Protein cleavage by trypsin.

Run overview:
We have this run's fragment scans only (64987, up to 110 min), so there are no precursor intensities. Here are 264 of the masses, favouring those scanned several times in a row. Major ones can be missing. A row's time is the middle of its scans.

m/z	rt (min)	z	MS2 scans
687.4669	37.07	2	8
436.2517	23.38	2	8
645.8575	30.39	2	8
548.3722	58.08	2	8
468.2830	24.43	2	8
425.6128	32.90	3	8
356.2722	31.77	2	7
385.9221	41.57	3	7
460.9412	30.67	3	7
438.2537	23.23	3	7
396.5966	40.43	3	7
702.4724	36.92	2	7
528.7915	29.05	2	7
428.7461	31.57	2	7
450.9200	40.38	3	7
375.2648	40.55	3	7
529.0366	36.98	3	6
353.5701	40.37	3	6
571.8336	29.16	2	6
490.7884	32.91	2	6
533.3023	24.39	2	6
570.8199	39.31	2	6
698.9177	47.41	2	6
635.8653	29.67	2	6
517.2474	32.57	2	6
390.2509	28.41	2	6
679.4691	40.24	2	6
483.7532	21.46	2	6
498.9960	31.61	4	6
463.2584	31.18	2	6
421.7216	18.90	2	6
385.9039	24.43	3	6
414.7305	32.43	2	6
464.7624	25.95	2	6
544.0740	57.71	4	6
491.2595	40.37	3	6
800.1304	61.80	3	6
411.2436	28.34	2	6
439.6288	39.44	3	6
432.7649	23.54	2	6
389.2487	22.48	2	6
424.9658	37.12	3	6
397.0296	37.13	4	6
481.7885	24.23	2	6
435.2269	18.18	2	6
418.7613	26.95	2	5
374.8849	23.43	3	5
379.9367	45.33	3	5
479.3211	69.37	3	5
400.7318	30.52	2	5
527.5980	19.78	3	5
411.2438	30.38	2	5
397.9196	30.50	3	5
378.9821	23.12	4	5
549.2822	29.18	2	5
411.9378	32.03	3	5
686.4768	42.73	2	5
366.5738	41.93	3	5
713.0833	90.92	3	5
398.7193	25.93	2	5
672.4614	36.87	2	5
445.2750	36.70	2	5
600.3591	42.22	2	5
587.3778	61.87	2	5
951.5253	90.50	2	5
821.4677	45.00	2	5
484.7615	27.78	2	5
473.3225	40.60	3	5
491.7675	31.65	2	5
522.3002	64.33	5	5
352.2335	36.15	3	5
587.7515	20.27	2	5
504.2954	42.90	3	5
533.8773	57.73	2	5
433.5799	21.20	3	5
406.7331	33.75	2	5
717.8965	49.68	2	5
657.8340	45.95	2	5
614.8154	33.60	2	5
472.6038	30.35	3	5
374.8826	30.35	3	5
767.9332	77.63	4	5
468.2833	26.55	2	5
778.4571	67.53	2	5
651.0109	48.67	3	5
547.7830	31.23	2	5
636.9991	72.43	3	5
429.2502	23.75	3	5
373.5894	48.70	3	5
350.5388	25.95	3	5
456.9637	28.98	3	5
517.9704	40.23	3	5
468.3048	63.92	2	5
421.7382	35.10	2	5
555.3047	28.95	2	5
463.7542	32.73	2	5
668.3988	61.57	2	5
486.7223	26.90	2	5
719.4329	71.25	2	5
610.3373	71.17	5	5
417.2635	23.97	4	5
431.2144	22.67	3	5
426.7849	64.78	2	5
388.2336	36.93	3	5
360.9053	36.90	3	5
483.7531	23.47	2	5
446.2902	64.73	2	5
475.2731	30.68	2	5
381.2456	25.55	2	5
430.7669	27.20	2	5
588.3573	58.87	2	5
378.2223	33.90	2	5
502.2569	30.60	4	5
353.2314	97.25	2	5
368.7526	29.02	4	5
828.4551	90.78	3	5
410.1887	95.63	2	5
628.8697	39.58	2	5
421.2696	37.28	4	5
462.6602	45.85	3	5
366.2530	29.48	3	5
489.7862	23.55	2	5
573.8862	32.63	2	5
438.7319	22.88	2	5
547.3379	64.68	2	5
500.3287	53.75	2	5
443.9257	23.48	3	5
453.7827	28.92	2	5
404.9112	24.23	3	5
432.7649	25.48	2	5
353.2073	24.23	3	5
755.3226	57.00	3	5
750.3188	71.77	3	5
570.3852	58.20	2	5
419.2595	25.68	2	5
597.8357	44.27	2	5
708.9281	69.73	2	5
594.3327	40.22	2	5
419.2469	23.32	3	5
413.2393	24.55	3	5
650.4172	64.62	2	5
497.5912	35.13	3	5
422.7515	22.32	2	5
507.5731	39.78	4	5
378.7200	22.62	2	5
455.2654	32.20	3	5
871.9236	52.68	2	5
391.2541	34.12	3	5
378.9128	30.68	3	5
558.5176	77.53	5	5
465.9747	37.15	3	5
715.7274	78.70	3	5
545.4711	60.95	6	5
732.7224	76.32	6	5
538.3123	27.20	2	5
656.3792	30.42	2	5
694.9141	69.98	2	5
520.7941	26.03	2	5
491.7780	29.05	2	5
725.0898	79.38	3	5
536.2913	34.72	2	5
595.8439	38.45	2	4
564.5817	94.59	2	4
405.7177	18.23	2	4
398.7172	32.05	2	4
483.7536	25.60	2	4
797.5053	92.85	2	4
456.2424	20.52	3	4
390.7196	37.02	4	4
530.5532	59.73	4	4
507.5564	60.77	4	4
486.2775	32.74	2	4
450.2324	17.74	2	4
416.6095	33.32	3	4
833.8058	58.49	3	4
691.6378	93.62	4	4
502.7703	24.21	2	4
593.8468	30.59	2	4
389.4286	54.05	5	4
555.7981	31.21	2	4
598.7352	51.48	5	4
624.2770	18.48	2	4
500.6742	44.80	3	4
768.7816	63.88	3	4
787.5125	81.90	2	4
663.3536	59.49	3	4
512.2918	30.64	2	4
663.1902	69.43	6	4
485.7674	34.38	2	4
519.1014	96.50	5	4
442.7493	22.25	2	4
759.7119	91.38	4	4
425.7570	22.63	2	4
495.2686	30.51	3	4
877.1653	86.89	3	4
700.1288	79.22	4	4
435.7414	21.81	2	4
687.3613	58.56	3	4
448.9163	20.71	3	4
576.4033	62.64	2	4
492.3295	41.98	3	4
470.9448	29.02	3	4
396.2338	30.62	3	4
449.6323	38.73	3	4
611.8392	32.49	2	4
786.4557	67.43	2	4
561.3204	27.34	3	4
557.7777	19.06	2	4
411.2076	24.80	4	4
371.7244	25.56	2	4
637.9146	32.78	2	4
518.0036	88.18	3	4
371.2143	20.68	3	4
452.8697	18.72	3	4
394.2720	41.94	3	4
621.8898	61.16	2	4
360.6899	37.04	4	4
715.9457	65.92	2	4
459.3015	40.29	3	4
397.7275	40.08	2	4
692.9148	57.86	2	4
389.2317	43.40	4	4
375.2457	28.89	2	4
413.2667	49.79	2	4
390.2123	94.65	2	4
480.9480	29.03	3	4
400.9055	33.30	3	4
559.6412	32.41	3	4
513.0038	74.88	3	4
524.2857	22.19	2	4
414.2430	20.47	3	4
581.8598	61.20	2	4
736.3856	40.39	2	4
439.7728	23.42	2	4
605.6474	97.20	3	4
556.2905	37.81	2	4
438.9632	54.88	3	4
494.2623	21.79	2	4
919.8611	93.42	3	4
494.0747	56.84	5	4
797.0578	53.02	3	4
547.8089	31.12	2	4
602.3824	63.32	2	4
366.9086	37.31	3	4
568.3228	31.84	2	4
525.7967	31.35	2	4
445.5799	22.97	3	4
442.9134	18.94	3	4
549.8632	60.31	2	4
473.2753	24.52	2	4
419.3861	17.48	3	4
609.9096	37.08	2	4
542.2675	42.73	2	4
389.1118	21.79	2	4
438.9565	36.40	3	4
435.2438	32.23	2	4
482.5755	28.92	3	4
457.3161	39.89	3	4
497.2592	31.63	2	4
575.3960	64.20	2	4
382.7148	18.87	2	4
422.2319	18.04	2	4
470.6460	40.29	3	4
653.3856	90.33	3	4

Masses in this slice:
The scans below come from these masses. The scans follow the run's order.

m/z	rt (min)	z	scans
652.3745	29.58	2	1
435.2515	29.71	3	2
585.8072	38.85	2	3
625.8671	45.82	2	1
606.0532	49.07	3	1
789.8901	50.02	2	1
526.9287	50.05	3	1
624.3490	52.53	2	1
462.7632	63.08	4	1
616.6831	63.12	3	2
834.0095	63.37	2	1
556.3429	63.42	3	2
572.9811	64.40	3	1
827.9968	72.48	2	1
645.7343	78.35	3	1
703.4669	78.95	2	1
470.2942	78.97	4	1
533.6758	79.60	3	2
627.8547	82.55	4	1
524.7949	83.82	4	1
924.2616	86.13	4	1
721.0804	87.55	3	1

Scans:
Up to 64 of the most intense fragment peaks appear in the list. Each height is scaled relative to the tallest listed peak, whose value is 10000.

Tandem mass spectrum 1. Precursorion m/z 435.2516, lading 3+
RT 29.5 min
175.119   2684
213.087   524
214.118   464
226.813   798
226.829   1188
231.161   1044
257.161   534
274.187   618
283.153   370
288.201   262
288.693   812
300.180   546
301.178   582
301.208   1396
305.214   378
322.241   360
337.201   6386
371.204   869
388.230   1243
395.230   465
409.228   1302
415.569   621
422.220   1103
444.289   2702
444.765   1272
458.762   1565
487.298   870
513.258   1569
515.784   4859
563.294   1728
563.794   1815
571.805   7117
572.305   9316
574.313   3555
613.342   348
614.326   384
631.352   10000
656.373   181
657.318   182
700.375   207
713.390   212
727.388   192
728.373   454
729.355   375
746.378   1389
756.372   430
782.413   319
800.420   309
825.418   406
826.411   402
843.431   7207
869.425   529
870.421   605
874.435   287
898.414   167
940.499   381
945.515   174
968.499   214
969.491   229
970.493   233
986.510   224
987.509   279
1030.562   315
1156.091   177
Peptide: [+304.2071]-RPDGSVNVR 99%
Peak identities: y6 (631.352), y8 (843.431), b3(2+) (337.201), b7(2+) (515.784), y1 (175.119), b6(2+) (458.762), y7 (746.378), b5(2+) (409.228), y3 (388.230), y8(2+) (422.220), b1(2+) (231.161), y4 (487.298), y3-17 (371.204), y2 (274.187), y2-17 (257.161), internal-PD (213.087), internal-VN (214.118), y7-18 (728.373), y8-18 (825.418), y8-17 (826.411), y6-17 (614.326), whole tag (305.214), y7-17 (729.355), y6-18 (613.342), b7 (1030.562), b5-17 (800.420), b4-17 (713.390), b3-17 (656.373)

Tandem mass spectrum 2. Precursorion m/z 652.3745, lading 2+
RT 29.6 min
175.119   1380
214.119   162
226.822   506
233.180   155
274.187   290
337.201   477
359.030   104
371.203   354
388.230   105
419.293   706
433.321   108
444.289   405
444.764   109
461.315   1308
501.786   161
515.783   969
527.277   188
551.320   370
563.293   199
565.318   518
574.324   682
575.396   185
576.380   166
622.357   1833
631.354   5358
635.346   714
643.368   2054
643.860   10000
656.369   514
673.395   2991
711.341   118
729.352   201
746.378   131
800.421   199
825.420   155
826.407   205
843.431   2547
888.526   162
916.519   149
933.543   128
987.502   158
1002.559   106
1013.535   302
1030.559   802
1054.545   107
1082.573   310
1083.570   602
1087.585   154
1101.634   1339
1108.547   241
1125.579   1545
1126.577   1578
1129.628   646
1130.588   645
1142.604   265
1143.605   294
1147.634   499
Same neutral mass as scan 1, in a different charge state and at about the same time. Shared peaks include scan 1's b7, b7(2+), y1, y2, y3, y6, y7 and y8.
Peptide: [+304.2071]-RPDGSVNVR 99%
Peak identities: prec-17(2+) (643.860), y6 (631.354), b3 (673.395), y8 (843.431), prec-18(2+) (643.368), y1 (175.119), a8 (1101.634), b1 (461.315), b7(2+) (515.783), b7 (1030.559), b8 (1129.628), b8(2+) (565.318), b3-17 (656.369), y3-17 (371.203), b7-17 (1013.535), y2 (274.187), y8-17 (826.407), y7-17 (729.352), b5-17 (800.421), internal-VN (214.119), a6 (888.526), y8-18 (825.420), b6 (916.519), y7 (746.378), a1 (433.321), a7 (1002.559), y3 (388.230)

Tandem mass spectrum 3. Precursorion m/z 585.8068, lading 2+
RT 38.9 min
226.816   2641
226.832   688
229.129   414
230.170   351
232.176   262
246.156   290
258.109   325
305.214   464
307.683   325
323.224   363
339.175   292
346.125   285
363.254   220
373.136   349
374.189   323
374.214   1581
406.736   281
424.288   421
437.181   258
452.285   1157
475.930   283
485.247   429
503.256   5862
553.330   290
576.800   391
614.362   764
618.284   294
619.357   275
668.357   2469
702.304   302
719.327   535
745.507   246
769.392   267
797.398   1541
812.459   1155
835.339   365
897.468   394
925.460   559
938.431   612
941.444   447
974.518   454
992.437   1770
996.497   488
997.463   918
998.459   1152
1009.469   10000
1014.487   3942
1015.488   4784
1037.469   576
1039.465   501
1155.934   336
Peptide: [+304.2071]-FTDEQAR 99%
Peak identities: y4 (503.256), b3 (668.357), y3 (374.214), b4 (797.398), b1 (452.285), b5 (925.460), y6 (719.327), b6 (996.497), whole tag (305.214), y4-18 (485.247), a1 (424.288), y2-17 (229.129), a5 (897.468), prec-18(2+) (576.800), internal-DEQ (373.136), y6-17 (702.304), y5 (618.284), b2 (553.330), y2 (246.156), internal-TDE (346.125)

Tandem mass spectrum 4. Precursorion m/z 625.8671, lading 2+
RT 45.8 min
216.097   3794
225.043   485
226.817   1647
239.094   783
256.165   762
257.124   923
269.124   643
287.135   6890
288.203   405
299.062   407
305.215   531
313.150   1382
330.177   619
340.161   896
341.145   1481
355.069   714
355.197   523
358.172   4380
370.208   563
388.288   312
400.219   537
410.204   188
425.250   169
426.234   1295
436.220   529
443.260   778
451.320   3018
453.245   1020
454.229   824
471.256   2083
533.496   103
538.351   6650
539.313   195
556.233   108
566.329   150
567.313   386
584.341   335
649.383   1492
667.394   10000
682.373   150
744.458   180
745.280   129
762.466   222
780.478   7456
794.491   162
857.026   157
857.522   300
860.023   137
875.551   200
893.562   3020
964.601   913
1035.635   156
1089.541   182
Peptide: TNAALIESK[+304.2071] 99%
Peak identities: y3 (667.394), y4 (780.478), b3 (287.135), y2 (538.351), b4 (358.172), b2 (216.097), y5 (893.562), y1 (451.320), b5 (471.256), y3-18 (649.383), b4-17 (341.145), b5-18 (453.245), internal-NAA (257.124), y6 (964.601), b4-18 (340.161), b5-17 (454.229), a5 (443.260), internal-AAL (256.165), b3-18 (269.124), a4 (330.177), internal-NAAL (370.208), whole tag (305.215), b6-17 (567.313), b6 (584.341), y4-18 (762.466), y5-18 (875.551), y7 (1035.635), b6-18 (566.329)

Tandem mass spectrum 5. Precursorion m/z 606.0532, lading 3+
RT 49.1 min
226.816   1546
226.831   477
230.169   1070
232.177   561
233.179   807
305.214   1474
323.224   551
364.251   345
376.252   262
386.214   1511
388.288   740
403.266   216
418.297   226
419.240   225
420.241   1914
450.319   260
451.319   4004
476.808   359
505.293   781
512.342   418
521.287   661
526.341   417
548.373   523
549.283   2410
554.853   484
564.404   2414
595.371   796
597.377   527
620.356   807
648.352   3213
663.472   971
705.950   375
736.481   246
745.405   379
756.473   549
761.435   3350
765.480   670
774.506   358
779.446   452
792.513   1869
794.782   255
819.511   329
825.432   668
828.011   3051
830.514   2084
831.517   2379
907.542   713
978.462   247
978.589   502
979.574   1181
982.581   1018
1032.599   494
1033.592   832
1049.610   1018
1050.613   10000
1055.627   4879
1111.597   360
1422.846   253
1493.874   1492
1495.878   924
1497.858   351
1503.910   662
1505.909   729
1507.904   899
Peptide: [+304.2071]-TK[+304.2071]GGVGLGSK[+304.2071] 90%
Peak identities: y1 (451.319), whole tag (305.214), y3 (595.371), y5 (765.480), y8 (978.589), b6(2+) (554.853), b5(2+) (526.341), y9(2+) (705.950), b4(2+) (476.808)

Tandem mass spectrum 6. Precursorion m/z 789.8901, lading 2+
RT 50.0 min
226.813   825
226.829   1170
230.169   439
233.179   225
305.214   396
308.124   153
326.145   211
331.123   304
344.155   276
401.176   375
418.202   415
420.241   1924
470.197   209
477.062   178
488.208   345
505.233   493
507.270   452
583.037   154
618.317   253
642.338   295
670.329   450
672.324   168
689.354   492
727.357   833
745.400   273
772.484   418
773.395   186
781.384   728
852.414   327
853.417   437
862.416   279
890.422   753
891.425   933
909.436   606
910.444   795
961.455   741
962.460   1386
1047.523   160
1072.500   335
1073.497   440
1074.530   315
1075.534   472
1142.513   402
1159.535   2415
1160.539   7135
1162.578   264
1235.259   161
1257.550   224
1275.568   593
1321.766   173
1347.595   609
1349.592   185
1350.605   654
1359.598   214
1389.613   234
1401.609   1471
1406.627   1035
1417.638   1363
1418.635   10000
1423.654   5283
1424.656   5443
Peptide: [+304.2071]-DSYGYALSGGER 99%
Peak identities: y11 (1159.535), b1 (420.241), y9-18 (891.425), b4 (727.357), b5 (890.422), b6 (961.455), y9 (909.436), y5 (505.233), y7 (689.354), b2 (507.270), b3 (670.329), y10+i (1073.497), y4 (418.202), y11-17 (1142.513), whole tag (305.214), y4-17 (401.176), y5-17 (488.208), y10 (1072.500), y8 (852.414), b7 (1074.530), internal-SGGE (331.123), a3 (642.338), a5 (862.416), y3-17 (344.155), y6 (618.317), y7-17 (672.324), internal-SYG (308.124)

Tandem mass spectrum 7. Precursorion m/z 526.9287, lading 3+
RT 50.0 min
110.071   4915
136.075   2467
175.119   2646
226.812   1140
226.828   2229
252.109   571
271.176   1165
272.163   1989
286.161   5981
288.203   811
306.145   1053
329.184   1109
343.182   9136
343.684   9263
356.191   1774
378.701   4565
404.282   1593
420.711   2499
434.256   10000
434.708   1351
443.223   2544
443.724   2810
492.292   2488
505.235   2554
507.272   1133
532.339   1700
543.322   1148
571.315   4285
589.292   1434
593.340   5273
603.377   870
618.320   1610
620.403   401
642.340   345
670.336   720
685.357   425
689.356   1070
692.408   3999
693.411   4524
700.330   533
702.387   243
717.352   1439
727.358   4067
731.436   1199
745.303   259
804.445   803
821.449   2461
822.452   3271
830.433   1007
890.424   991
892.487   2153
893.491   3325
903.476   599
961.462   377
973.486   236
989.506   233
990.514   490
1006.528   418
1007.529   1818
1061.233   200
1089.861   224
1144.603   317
Same neutral mass as scan 6, in a different charge state and at about the same time. Recurring here: that scan's b2, b3, b4, b5, b6, y5, y6 and y7.
Peptide: [+304.2071]-DSYGYALSGGER 90%
Peak identities: b4 (727.358), y1 (175.119), y5 (505.235), Y immonium (136.075), y6 (618.320), b2 (507.272), y7 (689.356), b5 (890.424), b3 (670.336), b6 (961.462), a3 (642.340)
Probable co-eluting peptide: [+304.2071]-EHNAEVTGFIR (3+), giving y2 (288.203), y4 (492.292), b2 (571.315), y5 (593.340), b3 (685.357), y6 (692.408), y7 (821.449), y8 (892.487), y9 (1006.528)

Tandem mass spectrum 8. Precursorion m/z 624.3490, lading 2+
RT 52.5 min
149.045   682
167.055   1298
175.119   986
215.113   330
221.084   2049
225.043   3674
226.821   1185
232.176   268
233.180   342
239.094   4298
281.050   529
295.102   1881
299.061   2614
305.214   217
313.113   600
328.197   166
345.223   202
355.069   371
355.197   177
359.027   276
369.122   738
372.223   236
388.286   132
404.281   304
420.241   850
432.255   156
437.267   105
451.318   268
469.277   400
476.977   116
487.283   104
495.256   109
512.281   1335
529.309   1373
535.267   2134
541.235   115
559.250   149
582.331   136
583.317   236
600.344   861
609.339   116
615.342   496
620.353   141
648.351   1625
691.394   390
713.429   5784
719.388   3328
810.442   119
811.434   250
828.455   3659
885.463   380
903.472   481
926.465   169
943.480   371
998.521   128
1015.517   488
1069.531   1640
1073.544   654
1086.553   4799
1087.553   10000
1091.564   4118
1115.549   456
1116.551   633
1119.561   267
Peptide: [+304.2071]-DDLAPSLGR 99%
Peak identities: y7 (713.429), y8 (828.455), b4 (719.388), b2 (535.267), b3 (648.351), y5 (529.309), y5-17 (512.281), y1 (175.119), y6 (600.344), b1 (420.241), prec-18(2+) (615.342), b6 (903.472), a4 (691.394), b6-18 (885.463), y2-17 (215.113), y8-17 (811.434), y6-17 (583.317), whole tag (305.214), y3 (345.223), internal-PSLG (355.197), y3-17 (328.197), y4 (432.255), a3 (620.353), y6-18 (582.331), y8-18 (810.442)

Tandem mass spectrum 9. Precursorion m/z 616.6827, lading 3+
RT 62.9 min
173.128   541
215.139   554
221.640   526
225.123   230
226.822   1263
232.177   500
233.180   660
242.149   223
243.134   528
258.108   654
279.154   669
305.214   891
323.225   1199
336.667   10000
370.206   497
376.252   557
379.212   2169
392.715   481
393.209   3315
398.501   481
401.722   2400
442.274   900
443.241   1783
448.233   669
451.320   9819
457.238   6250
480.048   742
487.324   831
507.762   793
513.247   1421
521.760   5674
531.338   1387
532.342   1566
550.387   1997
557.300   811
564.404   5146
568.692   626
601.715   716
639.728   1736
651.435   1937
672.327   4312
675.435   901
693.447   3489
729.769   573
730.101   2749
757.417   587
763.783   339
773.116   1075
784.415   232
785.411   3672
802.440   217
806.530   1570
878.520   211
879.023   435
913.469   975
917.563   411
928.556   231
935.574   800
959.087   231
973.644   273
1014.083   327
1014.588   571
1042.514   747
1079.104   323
Peptide: [+304.2071]-HDDLQELELK[+304.2071] 99%
Peak identities: b3(2+) (336.667), y1 (451.320), b5(2+) (457.238), b6(2+) (521.760), y2 (564.404), b3 (672.327), b4 (785.411), y3 (693.447), b4(2+) (393.209), y4 (806.530), b6-17(2+) (513.247), b5 (913.469), y3-18 (675.435), b1 (442.274), whole tag (305.214), b2 (557.300), y5 (935.574), b6 (1042.514), b2(2+) (279.154), b5-18(2+) (448.233), internal-QE (258.108), a4 (757.417), internal-EL-28 (215.139), internal-EL (243.134), b1(2+) (221.640), y5-18 (917.563), internal-EL-18 (225.123), internal-LQ (242.149)

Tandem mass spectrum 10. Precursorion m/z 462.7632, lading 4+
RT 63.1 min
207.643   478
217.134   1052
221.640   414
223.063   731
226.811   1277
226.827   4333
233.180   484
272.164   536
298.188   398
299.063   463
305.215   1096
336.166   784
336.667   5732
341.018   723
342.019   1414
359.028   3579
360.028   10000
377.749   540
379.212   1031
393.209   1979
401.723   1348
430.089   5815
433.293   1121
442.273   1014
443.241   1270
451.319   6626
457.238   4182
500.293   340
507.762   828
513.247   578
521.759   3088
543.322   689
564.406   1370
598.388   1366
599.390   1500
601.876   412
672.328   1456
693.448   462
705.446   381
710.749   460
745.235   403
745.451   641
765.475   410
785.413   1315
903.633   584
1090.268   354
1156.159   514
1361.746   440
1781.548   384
Same neutral mass as scan 9, in a different charge state and at about the same time. The peaks in common include that scan's b3(2+), b4, b4(2+), b5(2+), b6(2+), y1, y2 and y3.
Peptide: [+304.2071]-HDDLQELELK[+304.2071] 99%
Peak identities: y1 (451.319), b3(2+) (336.667), b5(2+) (457.238), b6(2+) (521.759), b4(2+) (393.209), b3 (672.328), y2 (564.406), b4 (785.413), whole tag (305.215), b1 (442.273), b6-17(2+) (513.247), y3 (693.448), b1(2+) (221.640)

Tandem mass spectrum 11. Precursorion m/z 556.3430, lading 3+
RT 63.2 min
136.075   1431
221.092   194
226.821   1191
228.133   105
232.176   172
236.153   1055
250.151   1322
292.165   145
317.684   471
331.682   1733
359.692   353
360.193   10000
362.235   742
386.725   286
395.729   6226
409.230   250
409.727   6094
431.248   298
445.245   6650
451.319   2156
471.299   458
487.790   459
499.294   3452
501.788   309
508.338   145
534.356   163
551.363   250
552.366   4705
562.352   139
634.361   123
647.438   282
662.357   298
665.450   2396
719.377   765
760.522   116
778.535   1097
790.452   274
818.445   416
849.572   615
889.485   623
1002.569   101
Peptide: [+304.2071]-GHYGVALLTK[+304.2071] 99%
Peak identities: b4(2+) (360.193), b6(2+) (445.245), b5(2+) (409.727), y2 (552.366), b2 (499.294), y3 (665.450), y1 (451.319), b3(2+) (331.682), Y immonium (136.075), b2(2+) (250.151), y4 (778.535), b4 (719.377), b1 (362.235), b6 (889.485), y5 (849.572), a2 (471.299), b5 (818.445), b7(2+) (501.788), b3 (662.357), y3-18 (647.438), a5 (790.452), internal-YG (221.092), y2-18 (534.356), a3 (634.361), y4-18 (760.522), internal-GVA (228.133), b7 (1002.569)

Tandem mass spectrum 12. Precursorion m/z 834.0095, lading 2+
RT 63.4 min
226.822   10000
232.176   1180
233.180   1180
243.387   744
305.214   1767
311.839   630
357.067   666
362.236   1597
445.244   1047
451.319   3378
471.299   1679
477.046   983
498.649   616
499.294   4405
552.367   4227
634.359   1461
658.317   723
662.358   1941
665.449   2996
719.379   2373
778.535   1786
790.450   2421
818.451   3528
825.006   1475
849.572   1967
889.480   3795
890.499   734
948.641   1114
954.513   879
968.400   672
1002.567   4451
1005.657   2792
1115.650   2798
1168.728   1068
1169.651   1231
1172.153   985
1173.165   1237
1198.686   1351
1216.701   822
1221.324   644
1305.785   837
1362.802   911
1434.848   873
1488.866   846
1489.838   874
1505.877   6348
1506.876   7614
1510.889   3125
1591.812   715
Same neutral mass as scan 11, at another charge and at about the same time. Recurring here: scan 11's b6, b6(2+), b7, y1, y2, y3, y4 and y5.
Peptide: [+304.2071]-GHYGVALLTK[+304.2071] 99%
Peak identities: b7 (1002.567), b2 (499.294), y2 (552.367), b6 (889.480), b5 (818.451), y1 (451.319), y3 (665.449), b8 (1115.650), y7 (1005.657), a5 (790.450), b4 (719.379), y5 (849.572), b3 (662.358), y4 (778.535), whole tag (305.214), a2 (471.299), b1 (362.236), prec-18(2+) (825.006), a3 (634.359), b9-18 (1198.686), y6 (948.641), y8 (1168.728), b6(2+) (445.244), y9 (1305.785), b9 (1216.701)

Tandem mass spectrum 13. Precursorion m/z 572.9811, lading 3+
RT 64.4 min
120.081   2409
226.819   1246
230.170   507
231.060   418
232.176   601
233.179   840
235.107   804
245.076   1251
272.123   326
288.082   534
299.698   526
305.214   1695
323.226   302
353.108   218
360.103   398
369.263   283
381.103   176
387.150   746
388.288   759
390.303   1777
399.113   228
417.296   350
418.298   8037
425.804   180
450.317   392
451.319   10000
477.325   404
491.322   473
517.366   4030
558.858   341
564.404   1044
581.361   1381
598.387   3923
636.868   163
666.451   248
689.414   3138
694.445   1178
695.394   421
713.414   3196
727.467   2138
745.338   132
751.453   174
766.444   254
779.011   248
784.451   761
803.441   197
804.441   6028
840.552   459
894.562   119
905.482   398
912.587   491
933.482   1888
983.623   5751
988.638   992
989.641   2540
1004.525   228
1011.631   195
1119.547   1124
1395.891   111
Peptide: [+304.2071]-IVGDDEADFK[+304.2071] 99%
Peak identities: y1 (451.319), b1 (418.298), b5 (804.441), b2 (517.366), y2 (598.387), y3 (713.414), b4 (689.414), F immonium (120.081), b6 (933.482), a1 (390.303), whole tag (305.214), y2-17 (581.361), internal-DE (245.076), b8 (1119.547), y4 (784.451), internal-VGDD (387.150), internal-GDD (288.082), y2(2+) (299.698), internal-DD (231.060), internal-DDE (360.103), internal-VGD (272.123), y4-18 (766.444), b7 (1004.525)

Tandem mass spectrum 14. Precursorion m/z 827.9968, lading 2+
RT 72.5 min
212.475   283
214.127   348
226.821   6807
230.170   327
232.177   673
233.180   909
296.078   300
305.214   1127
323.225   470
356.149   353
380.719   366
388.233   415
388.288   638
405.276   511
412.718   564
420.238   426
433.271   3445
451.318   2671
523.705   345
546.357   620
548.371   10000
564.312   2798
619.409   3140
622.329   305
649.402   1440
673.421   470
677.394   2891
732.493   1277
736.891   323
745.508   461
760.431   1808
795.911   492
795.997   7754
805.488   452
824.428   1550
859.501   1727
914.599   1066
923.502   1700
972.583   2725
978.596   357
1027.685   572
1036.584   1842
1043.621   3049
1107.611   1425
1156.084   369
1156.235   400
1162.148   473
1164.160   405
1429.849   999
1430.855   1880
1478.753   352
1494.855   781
Peptide: [+304.2071]-QMIM[+15.9949]VLAPK[+304.2071] 99%
Peak identities: y2 (548.371), prec-64(2+) (795.997), b1 (433.271), y3 (619.409), b7-64 (1043.621), b3 (677.394), b2 (564.312), b6-64 (972.583), y1 (451.318), b6 (1036.584), b4-64 (760.431), b5-64 (859.501), b5 (923.502), b4 (824.428), a3 (649.402), b7 (1107.611), y4 (732.493), whole tag (305.214), y6-64 (914.599), y7-64 (1027.685), a1 (405.276), y6 (978.596)

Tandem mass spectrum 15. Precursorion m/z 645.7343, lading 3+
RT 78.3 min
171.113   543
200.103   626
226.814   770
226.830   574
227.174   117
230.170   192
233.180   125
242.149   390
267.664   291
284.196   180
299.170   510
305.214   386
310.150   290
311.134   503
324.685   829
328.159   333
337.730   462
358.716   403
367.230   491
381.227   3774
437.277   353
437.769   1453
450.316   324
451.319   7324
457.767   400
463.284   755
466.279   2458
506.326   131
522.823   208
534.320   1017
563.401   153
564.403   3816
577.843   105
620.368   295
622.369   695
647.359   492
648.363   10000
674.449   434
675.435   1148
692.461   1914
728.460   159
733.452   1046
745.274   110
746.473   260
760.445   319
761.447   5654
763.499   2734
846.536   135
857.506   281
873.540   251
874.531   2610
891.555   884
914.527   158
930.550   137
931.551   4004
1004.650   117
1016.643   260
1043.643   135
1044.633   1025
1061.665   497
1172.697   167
Peptide: [+304.2071]-SAANILGLQAQIK[+304.2071] 99%
Peak identities: b4 (648.363), y1 (451.319), b5 (761.447), b7 (931.551), y2 (564.403), y4 (763.499), b6 (874.531), y3 (692.461), y5-17(2+) (437.769), y3-17 (675.435), a5 (733.452), b8 (1044.633), b3 (534.320), y5 (891.555), b2 (463.284), internal-QA (200.103), internal-LG (171.113), internal-ANI (299.170), y7 (1061.665), y3-18 (674.449), internal-LQ (242.149), whole tag (305.214), internal-QAQ (328.159), a4 (620.368), b6-17 (857.506), a8 (1016.643), y4-17 (746.473), y7-17(2+) (522.823), internal-ILG (284.196), b9 (1172.697), b7-17 (914.527), a6 (846.536), a3 (506.326), internal-IL (227.174), y6 (1004.650)

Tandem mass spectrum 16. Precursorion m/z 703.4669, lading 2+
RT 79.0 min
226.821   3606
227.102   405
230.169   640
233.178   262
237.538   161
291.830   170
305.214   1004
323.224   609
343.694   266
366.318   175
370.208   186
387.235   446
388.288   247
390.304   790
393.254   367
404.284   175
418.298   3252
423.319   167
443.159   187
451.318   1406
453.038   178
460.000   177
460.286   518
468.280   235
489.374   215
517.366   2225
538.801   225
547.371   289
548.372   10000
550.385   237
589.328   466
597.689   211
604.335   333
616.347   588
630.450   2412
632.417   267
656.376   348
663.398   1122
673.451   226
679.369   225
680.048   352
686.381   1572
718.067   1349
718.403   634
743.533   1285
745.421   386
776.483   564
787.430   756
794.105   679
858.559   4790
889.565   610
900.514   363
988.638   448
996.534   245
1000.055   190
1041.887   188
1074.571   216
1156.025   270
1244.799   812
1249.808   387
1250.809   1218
Peptide: [+304.2071]-LVLIDPK[+304.2071] 99%
Peak identities: y2 (548.372), b5 (858.559), b1 (418.298), b3 (630.450), b2 (517.366), y1 (451.318), b4 (743.533), y3 (663.398), whole tag (305.214), a1 (390.304), y5 (889.565), y4 (776.483), y6 (988.638), a2 (489.374)

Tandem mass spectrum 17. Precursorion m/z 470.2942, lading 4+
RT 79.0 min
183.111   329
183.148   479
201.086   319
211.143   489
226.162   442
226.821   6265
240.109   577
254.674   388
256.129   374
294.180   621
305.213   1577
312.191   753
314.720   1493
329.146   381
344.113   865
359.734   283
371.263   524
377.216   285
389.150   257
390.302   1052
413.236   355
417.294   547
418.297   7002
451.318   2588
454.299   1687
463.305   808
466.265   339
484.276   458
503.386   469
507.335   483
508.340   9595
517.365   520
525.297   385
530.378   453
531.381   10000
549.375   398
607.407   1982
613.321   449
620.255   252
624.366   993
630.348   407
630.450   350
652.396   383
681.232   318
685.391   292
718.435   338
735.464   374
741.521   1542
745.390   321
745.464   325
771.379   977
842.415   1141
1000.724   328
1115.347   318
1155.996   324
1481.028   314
Peptide: [+304.2071]-LIPLTTAEQVGK[+304.2071] 99%
Peak identities: b2 (531.381), y2 (508.340), b1 (418.297), y1 (451.318), y3 (607.407), whole tag (305.213), b4 (741.521), a1 (390.302), internal-PLT (312.191), internal-PLT-18 (294.180), internal-IP (211.143), internal-IP-28 (183.148), a2 (503.386), internal-PLTTA (484.276), internal-PLTTAE (613.321), y1(2+) (226.162), y2(2+) (254.674), internal-AEQ (329.146), y4 (735.464), internal-PLTT (413.236), y4-17 (718.435), internal-AE (201.086)

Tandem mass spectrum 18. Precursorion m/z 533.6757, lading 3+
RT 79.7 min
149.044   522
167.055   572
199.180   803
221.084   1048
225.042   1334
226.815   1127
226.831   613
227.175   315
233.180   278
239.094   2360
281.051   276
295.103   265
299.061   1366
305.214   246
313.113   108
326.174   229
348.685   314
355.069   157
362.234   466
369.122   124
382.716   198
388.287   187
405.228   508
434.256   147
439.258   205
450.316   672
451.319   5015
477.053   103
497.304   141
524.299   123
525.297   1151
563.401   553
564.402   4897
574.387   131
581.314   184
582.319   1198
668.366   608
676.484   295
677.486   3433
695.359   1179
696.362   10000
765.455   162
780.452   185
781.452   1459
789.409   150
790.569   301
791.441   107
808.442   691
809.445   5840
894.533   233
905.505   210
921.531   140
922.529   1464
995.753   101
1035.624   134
Peptide: [+304.2071]-GYGNLIIIK[+304.2071] 99%
Peak identities: b4 (696.362), b5 (809.445), y1 (451.319), y2 (564.402), y3 (677.486), b6 (922.529), a5 (781.452), b3 (582.319), b2 (525.297), internal-LI-28 (199.180), a4 (668.366), b1 (362.234), internal-LI (227.175), y4 (790.569), whole tag (305.214), a6 (894.533), b6-17 (905.505), a2 (497.304), b5-18 (791.441)

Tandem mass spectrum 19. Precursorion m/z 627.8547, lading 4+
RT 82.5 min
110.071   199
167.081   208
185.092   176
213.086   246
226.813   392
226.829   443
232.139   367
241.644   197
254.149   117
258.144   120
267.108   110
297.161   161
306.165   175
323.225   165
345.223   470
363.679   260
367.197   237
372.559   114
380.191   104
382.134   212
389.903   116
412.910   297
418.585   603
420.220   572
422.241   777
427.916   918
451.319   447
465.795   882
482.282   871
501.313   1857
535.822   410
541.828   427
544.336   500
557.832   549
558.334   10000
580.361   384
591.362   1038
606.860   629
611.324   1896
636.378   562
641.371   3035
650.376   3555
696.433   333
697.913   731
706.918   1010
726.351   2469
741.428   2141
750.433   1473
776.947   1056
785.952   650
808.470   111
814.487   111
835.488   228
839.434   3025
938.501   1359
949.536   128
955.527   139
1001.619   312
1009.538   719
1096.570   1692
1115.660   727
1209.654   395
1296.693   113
Peptide: [+304.2071]-RWLAVANPSLSAVLDEHLGR 99%
Peak identities: b7(2+) (558.334), b9(2+) (650.376), b9-18(2+) (641.371), y7 (839.434), y6 (726.351), b11-18(2+) (741.428), y5 (611.324), b6(2+) (501.313), y10 (1096.570), b11(2+) (750.433), y8 (938.501), b12-18(2+) (776.947), b10(2+) (706.918), b5(2+) (465.795), y4 (482.282), b10-18(2+) (697.913), b7 (1115.660), y9 (1009.538), b12(2+) (785.952), b8(2+) (606.860), y7(2+) (420.220), y3 (345.223), y11 (1209.654), y2 (232.139), b6 (1001.619), y6(2+) (363.679), b13(2+) (835.488), internal-DEH (382.134), internal-PS-18 (167.081), H immonium (110.071), y4(2+) (241.644), internal-PS (185.092), y5(2+) (306.165), y5-18(2+) (297.161), b15(2+) (949.536), internal-SAV (258.144), y12 (1296.693), b4-17 (814.487), internal-EH (267.108), internal-EHL (380.191)

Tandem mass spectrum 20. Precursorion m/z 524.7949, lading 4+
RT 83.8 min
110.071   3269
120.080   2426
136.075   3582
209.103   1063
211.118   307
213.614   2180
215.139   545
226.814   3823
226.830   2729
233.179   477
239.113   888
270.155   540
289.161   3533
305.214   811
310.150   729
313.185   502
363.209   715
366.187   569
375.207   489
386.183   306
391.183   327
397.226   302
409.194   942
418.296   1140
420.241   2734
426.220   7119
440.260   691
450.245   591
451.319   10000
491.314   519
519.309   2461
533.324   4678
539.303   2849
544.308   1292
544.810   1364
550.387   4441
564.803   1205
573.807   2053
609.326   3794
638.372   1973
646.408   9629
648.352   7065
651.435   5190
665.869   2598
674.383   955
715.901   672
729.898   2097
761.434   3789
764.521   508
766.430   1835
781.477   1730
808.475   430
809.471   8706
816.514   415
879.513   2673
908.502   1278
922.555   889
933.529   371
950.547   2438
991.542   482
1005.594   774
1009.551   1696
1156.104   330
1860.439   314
Peptide: [+304.2071]-DVELFTHALQVIHGGR 99%
Peak identities: y4 (426.220), b3 (648.352), b8(2+) (609.326), b4 (761.434), y3 (289.161), H immonium (110.071), y5 (539.303), b1 (420.241), y8 (879.513), b9(2+) (665.869), b2 (519.309), y9 (950.547), F immonium (120.080), y4(2+) (213.614), b10(2+) (729.898), b7(2+) (573.807), y6 (638.372), y7 (766.430), b6 (1009.551), y10(2+)+i (544.810), y10(2+) (544.308), b5 (908.502), b7-18(2+) (564.803), internal-HA (209.103), y4-17 (409.194), internal-TH (239.113), whole tag (305.214), internal-THA (310.150), y10(3+) (363.209), y8(2+) (440.260), y13-18(2+) (715.901), internal-HALQ (450.245), y5(2+) (270.155), a2 (491.314), internal-ALQ (313.185), y7-17(2+) (375.207), b6-18 (991.542), y9-17 (933.529), internal-TH-28 (211.118), internal-FTH (386.183)

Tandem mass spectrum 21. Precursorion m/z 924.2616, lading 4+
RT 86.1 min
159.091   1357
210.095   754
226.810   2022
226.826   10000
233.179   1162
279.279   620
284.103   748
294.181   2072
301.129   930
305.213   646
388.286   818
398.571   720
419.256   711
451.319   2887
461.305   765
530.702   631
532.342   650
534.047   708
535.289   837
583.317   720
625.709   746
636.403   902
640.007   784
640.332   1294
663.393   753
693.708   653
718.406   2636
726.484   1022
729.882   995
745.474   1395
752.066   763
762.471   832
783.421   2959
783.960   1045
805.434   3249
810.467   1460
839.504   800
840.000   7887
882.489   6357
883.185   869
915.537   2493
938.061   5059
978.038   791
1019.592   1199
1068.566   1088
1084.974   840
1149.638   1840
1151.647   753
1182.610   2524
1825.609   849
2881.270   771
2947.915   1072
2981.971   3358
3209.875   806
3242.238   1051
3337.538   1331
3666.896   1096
Peptide: [+304.2071]-YDSIVWNPITYYPVPK[+304.2071]PSTQ[+0.9840]VGQK[+304.2071] 75%
Peak identities: y10(2+) (840.000), b5 (882.489), y12(2+) (938.061), b4 (783.421), y1 (451.319), b7 (1182.610), internal-PVP (294.181), y8 (1149.638), W immonium (159.091), y13(2+) (1019.592), b6 (1068.566), internal-PVPK[+304.2071] (726.484), y3 (636.403), y15(2+) (1151.647), y12(3+) (625.709), whole tag (305.213)

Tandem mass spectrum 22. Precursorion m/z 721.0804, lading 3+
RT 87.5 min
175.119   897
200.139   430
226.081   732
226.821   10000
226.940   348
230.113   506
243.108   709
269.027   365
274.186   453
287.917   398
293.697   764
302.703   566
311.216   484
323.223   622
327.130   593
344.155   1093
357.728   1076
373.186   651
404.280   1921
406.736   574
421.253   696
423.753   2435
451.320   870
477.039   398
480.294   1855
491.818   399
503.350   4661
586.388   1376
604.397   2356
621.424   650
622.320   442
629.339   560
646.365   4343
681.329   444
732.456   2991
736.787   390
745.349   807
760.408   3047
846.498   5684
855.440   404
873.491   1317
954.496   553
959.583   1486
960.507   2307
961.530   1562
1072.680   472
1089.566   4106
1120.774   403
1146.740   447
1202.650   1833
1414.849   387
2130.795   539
Peptide: [+304.2071]-VVTQNLLESLNPQFVR 99%
Peak identities: b5 (846.498), b2 (503.350), y5 (646.365), y9 (1089.566), y6 (760.408), b4 (732.456), b3 (604.397), b1 (404.280), y10 (1202.650), b6 (959.583), b3-18 (586.388), y7 (873.491), internal-TQN (344.155), y1 (175.119), internal-QN (243.108), y3 (421.253), internal-PQF (373.186), y5-17 (629.339), internal-TQ (230.113), y2 (274.186)

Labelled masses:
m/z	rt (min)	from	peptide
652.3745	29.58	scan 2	[+304.2071]-RPDGSVNVR
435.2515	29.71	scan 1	[+304.2071]-RPDGSVNVR
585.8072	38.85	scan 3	[+304.2071]-FTDEQAR
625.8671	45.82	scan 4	TNAALIESK[+304.2071]
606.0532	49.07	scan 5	[+304.2071]-TK[+304.2071]GGVGLGSK[+304.2071]
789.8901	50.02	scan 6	[+304.2071]-DSYGYALSGGER
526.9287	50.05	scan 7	[+304.2071]-DSYGYALSGGER
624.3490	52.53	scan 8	[+304.2071]-DDLAPSLGR
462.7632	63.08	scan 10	[+304.2071]-HDDLQELELK[+304.2071]
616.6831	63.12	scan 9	[+304.2071]-HDDLQELELK[+304.2071]
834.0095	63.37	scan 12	[+304.2071]-GHYGVALLTK[+304.2071]
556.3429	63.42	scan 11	[+304.2071]-GHYGVALLTK[+304.2071]
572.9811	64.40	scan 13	[+304.2071]-IVGDDEADFK[+304.2071]
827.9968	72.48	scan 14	[+304.2071]-QMIM[+15.9949]VLAPK[+304.2071]
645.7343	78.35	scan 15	[+304.2071]-SAANILGLQAQIK[+304.2071]
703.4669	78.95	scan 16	[+304.2071]-LVLIDPK[+304.2071]
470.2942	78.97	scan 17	[+304.2071]-LIPLTTAEQVGK[+304.2071]
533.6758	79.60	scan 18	[+304.2071]-GYGNLIIIK[+304.2071]
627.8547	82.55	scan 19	[+304.2071]-RWLAVANPSLSAVLDEHLGR
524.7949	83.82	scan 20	[+304.2071]-DVELFTHALQVIHGGR
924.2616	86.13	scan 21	[+304.2071]-YDSIVWNPITYYPVPK[+304.2071]PSTQ[+0.9840]VGQK[+304.2071] (uncertain)
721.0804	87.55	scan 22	[+304.2071]-VVTQNLLESLNPQFVR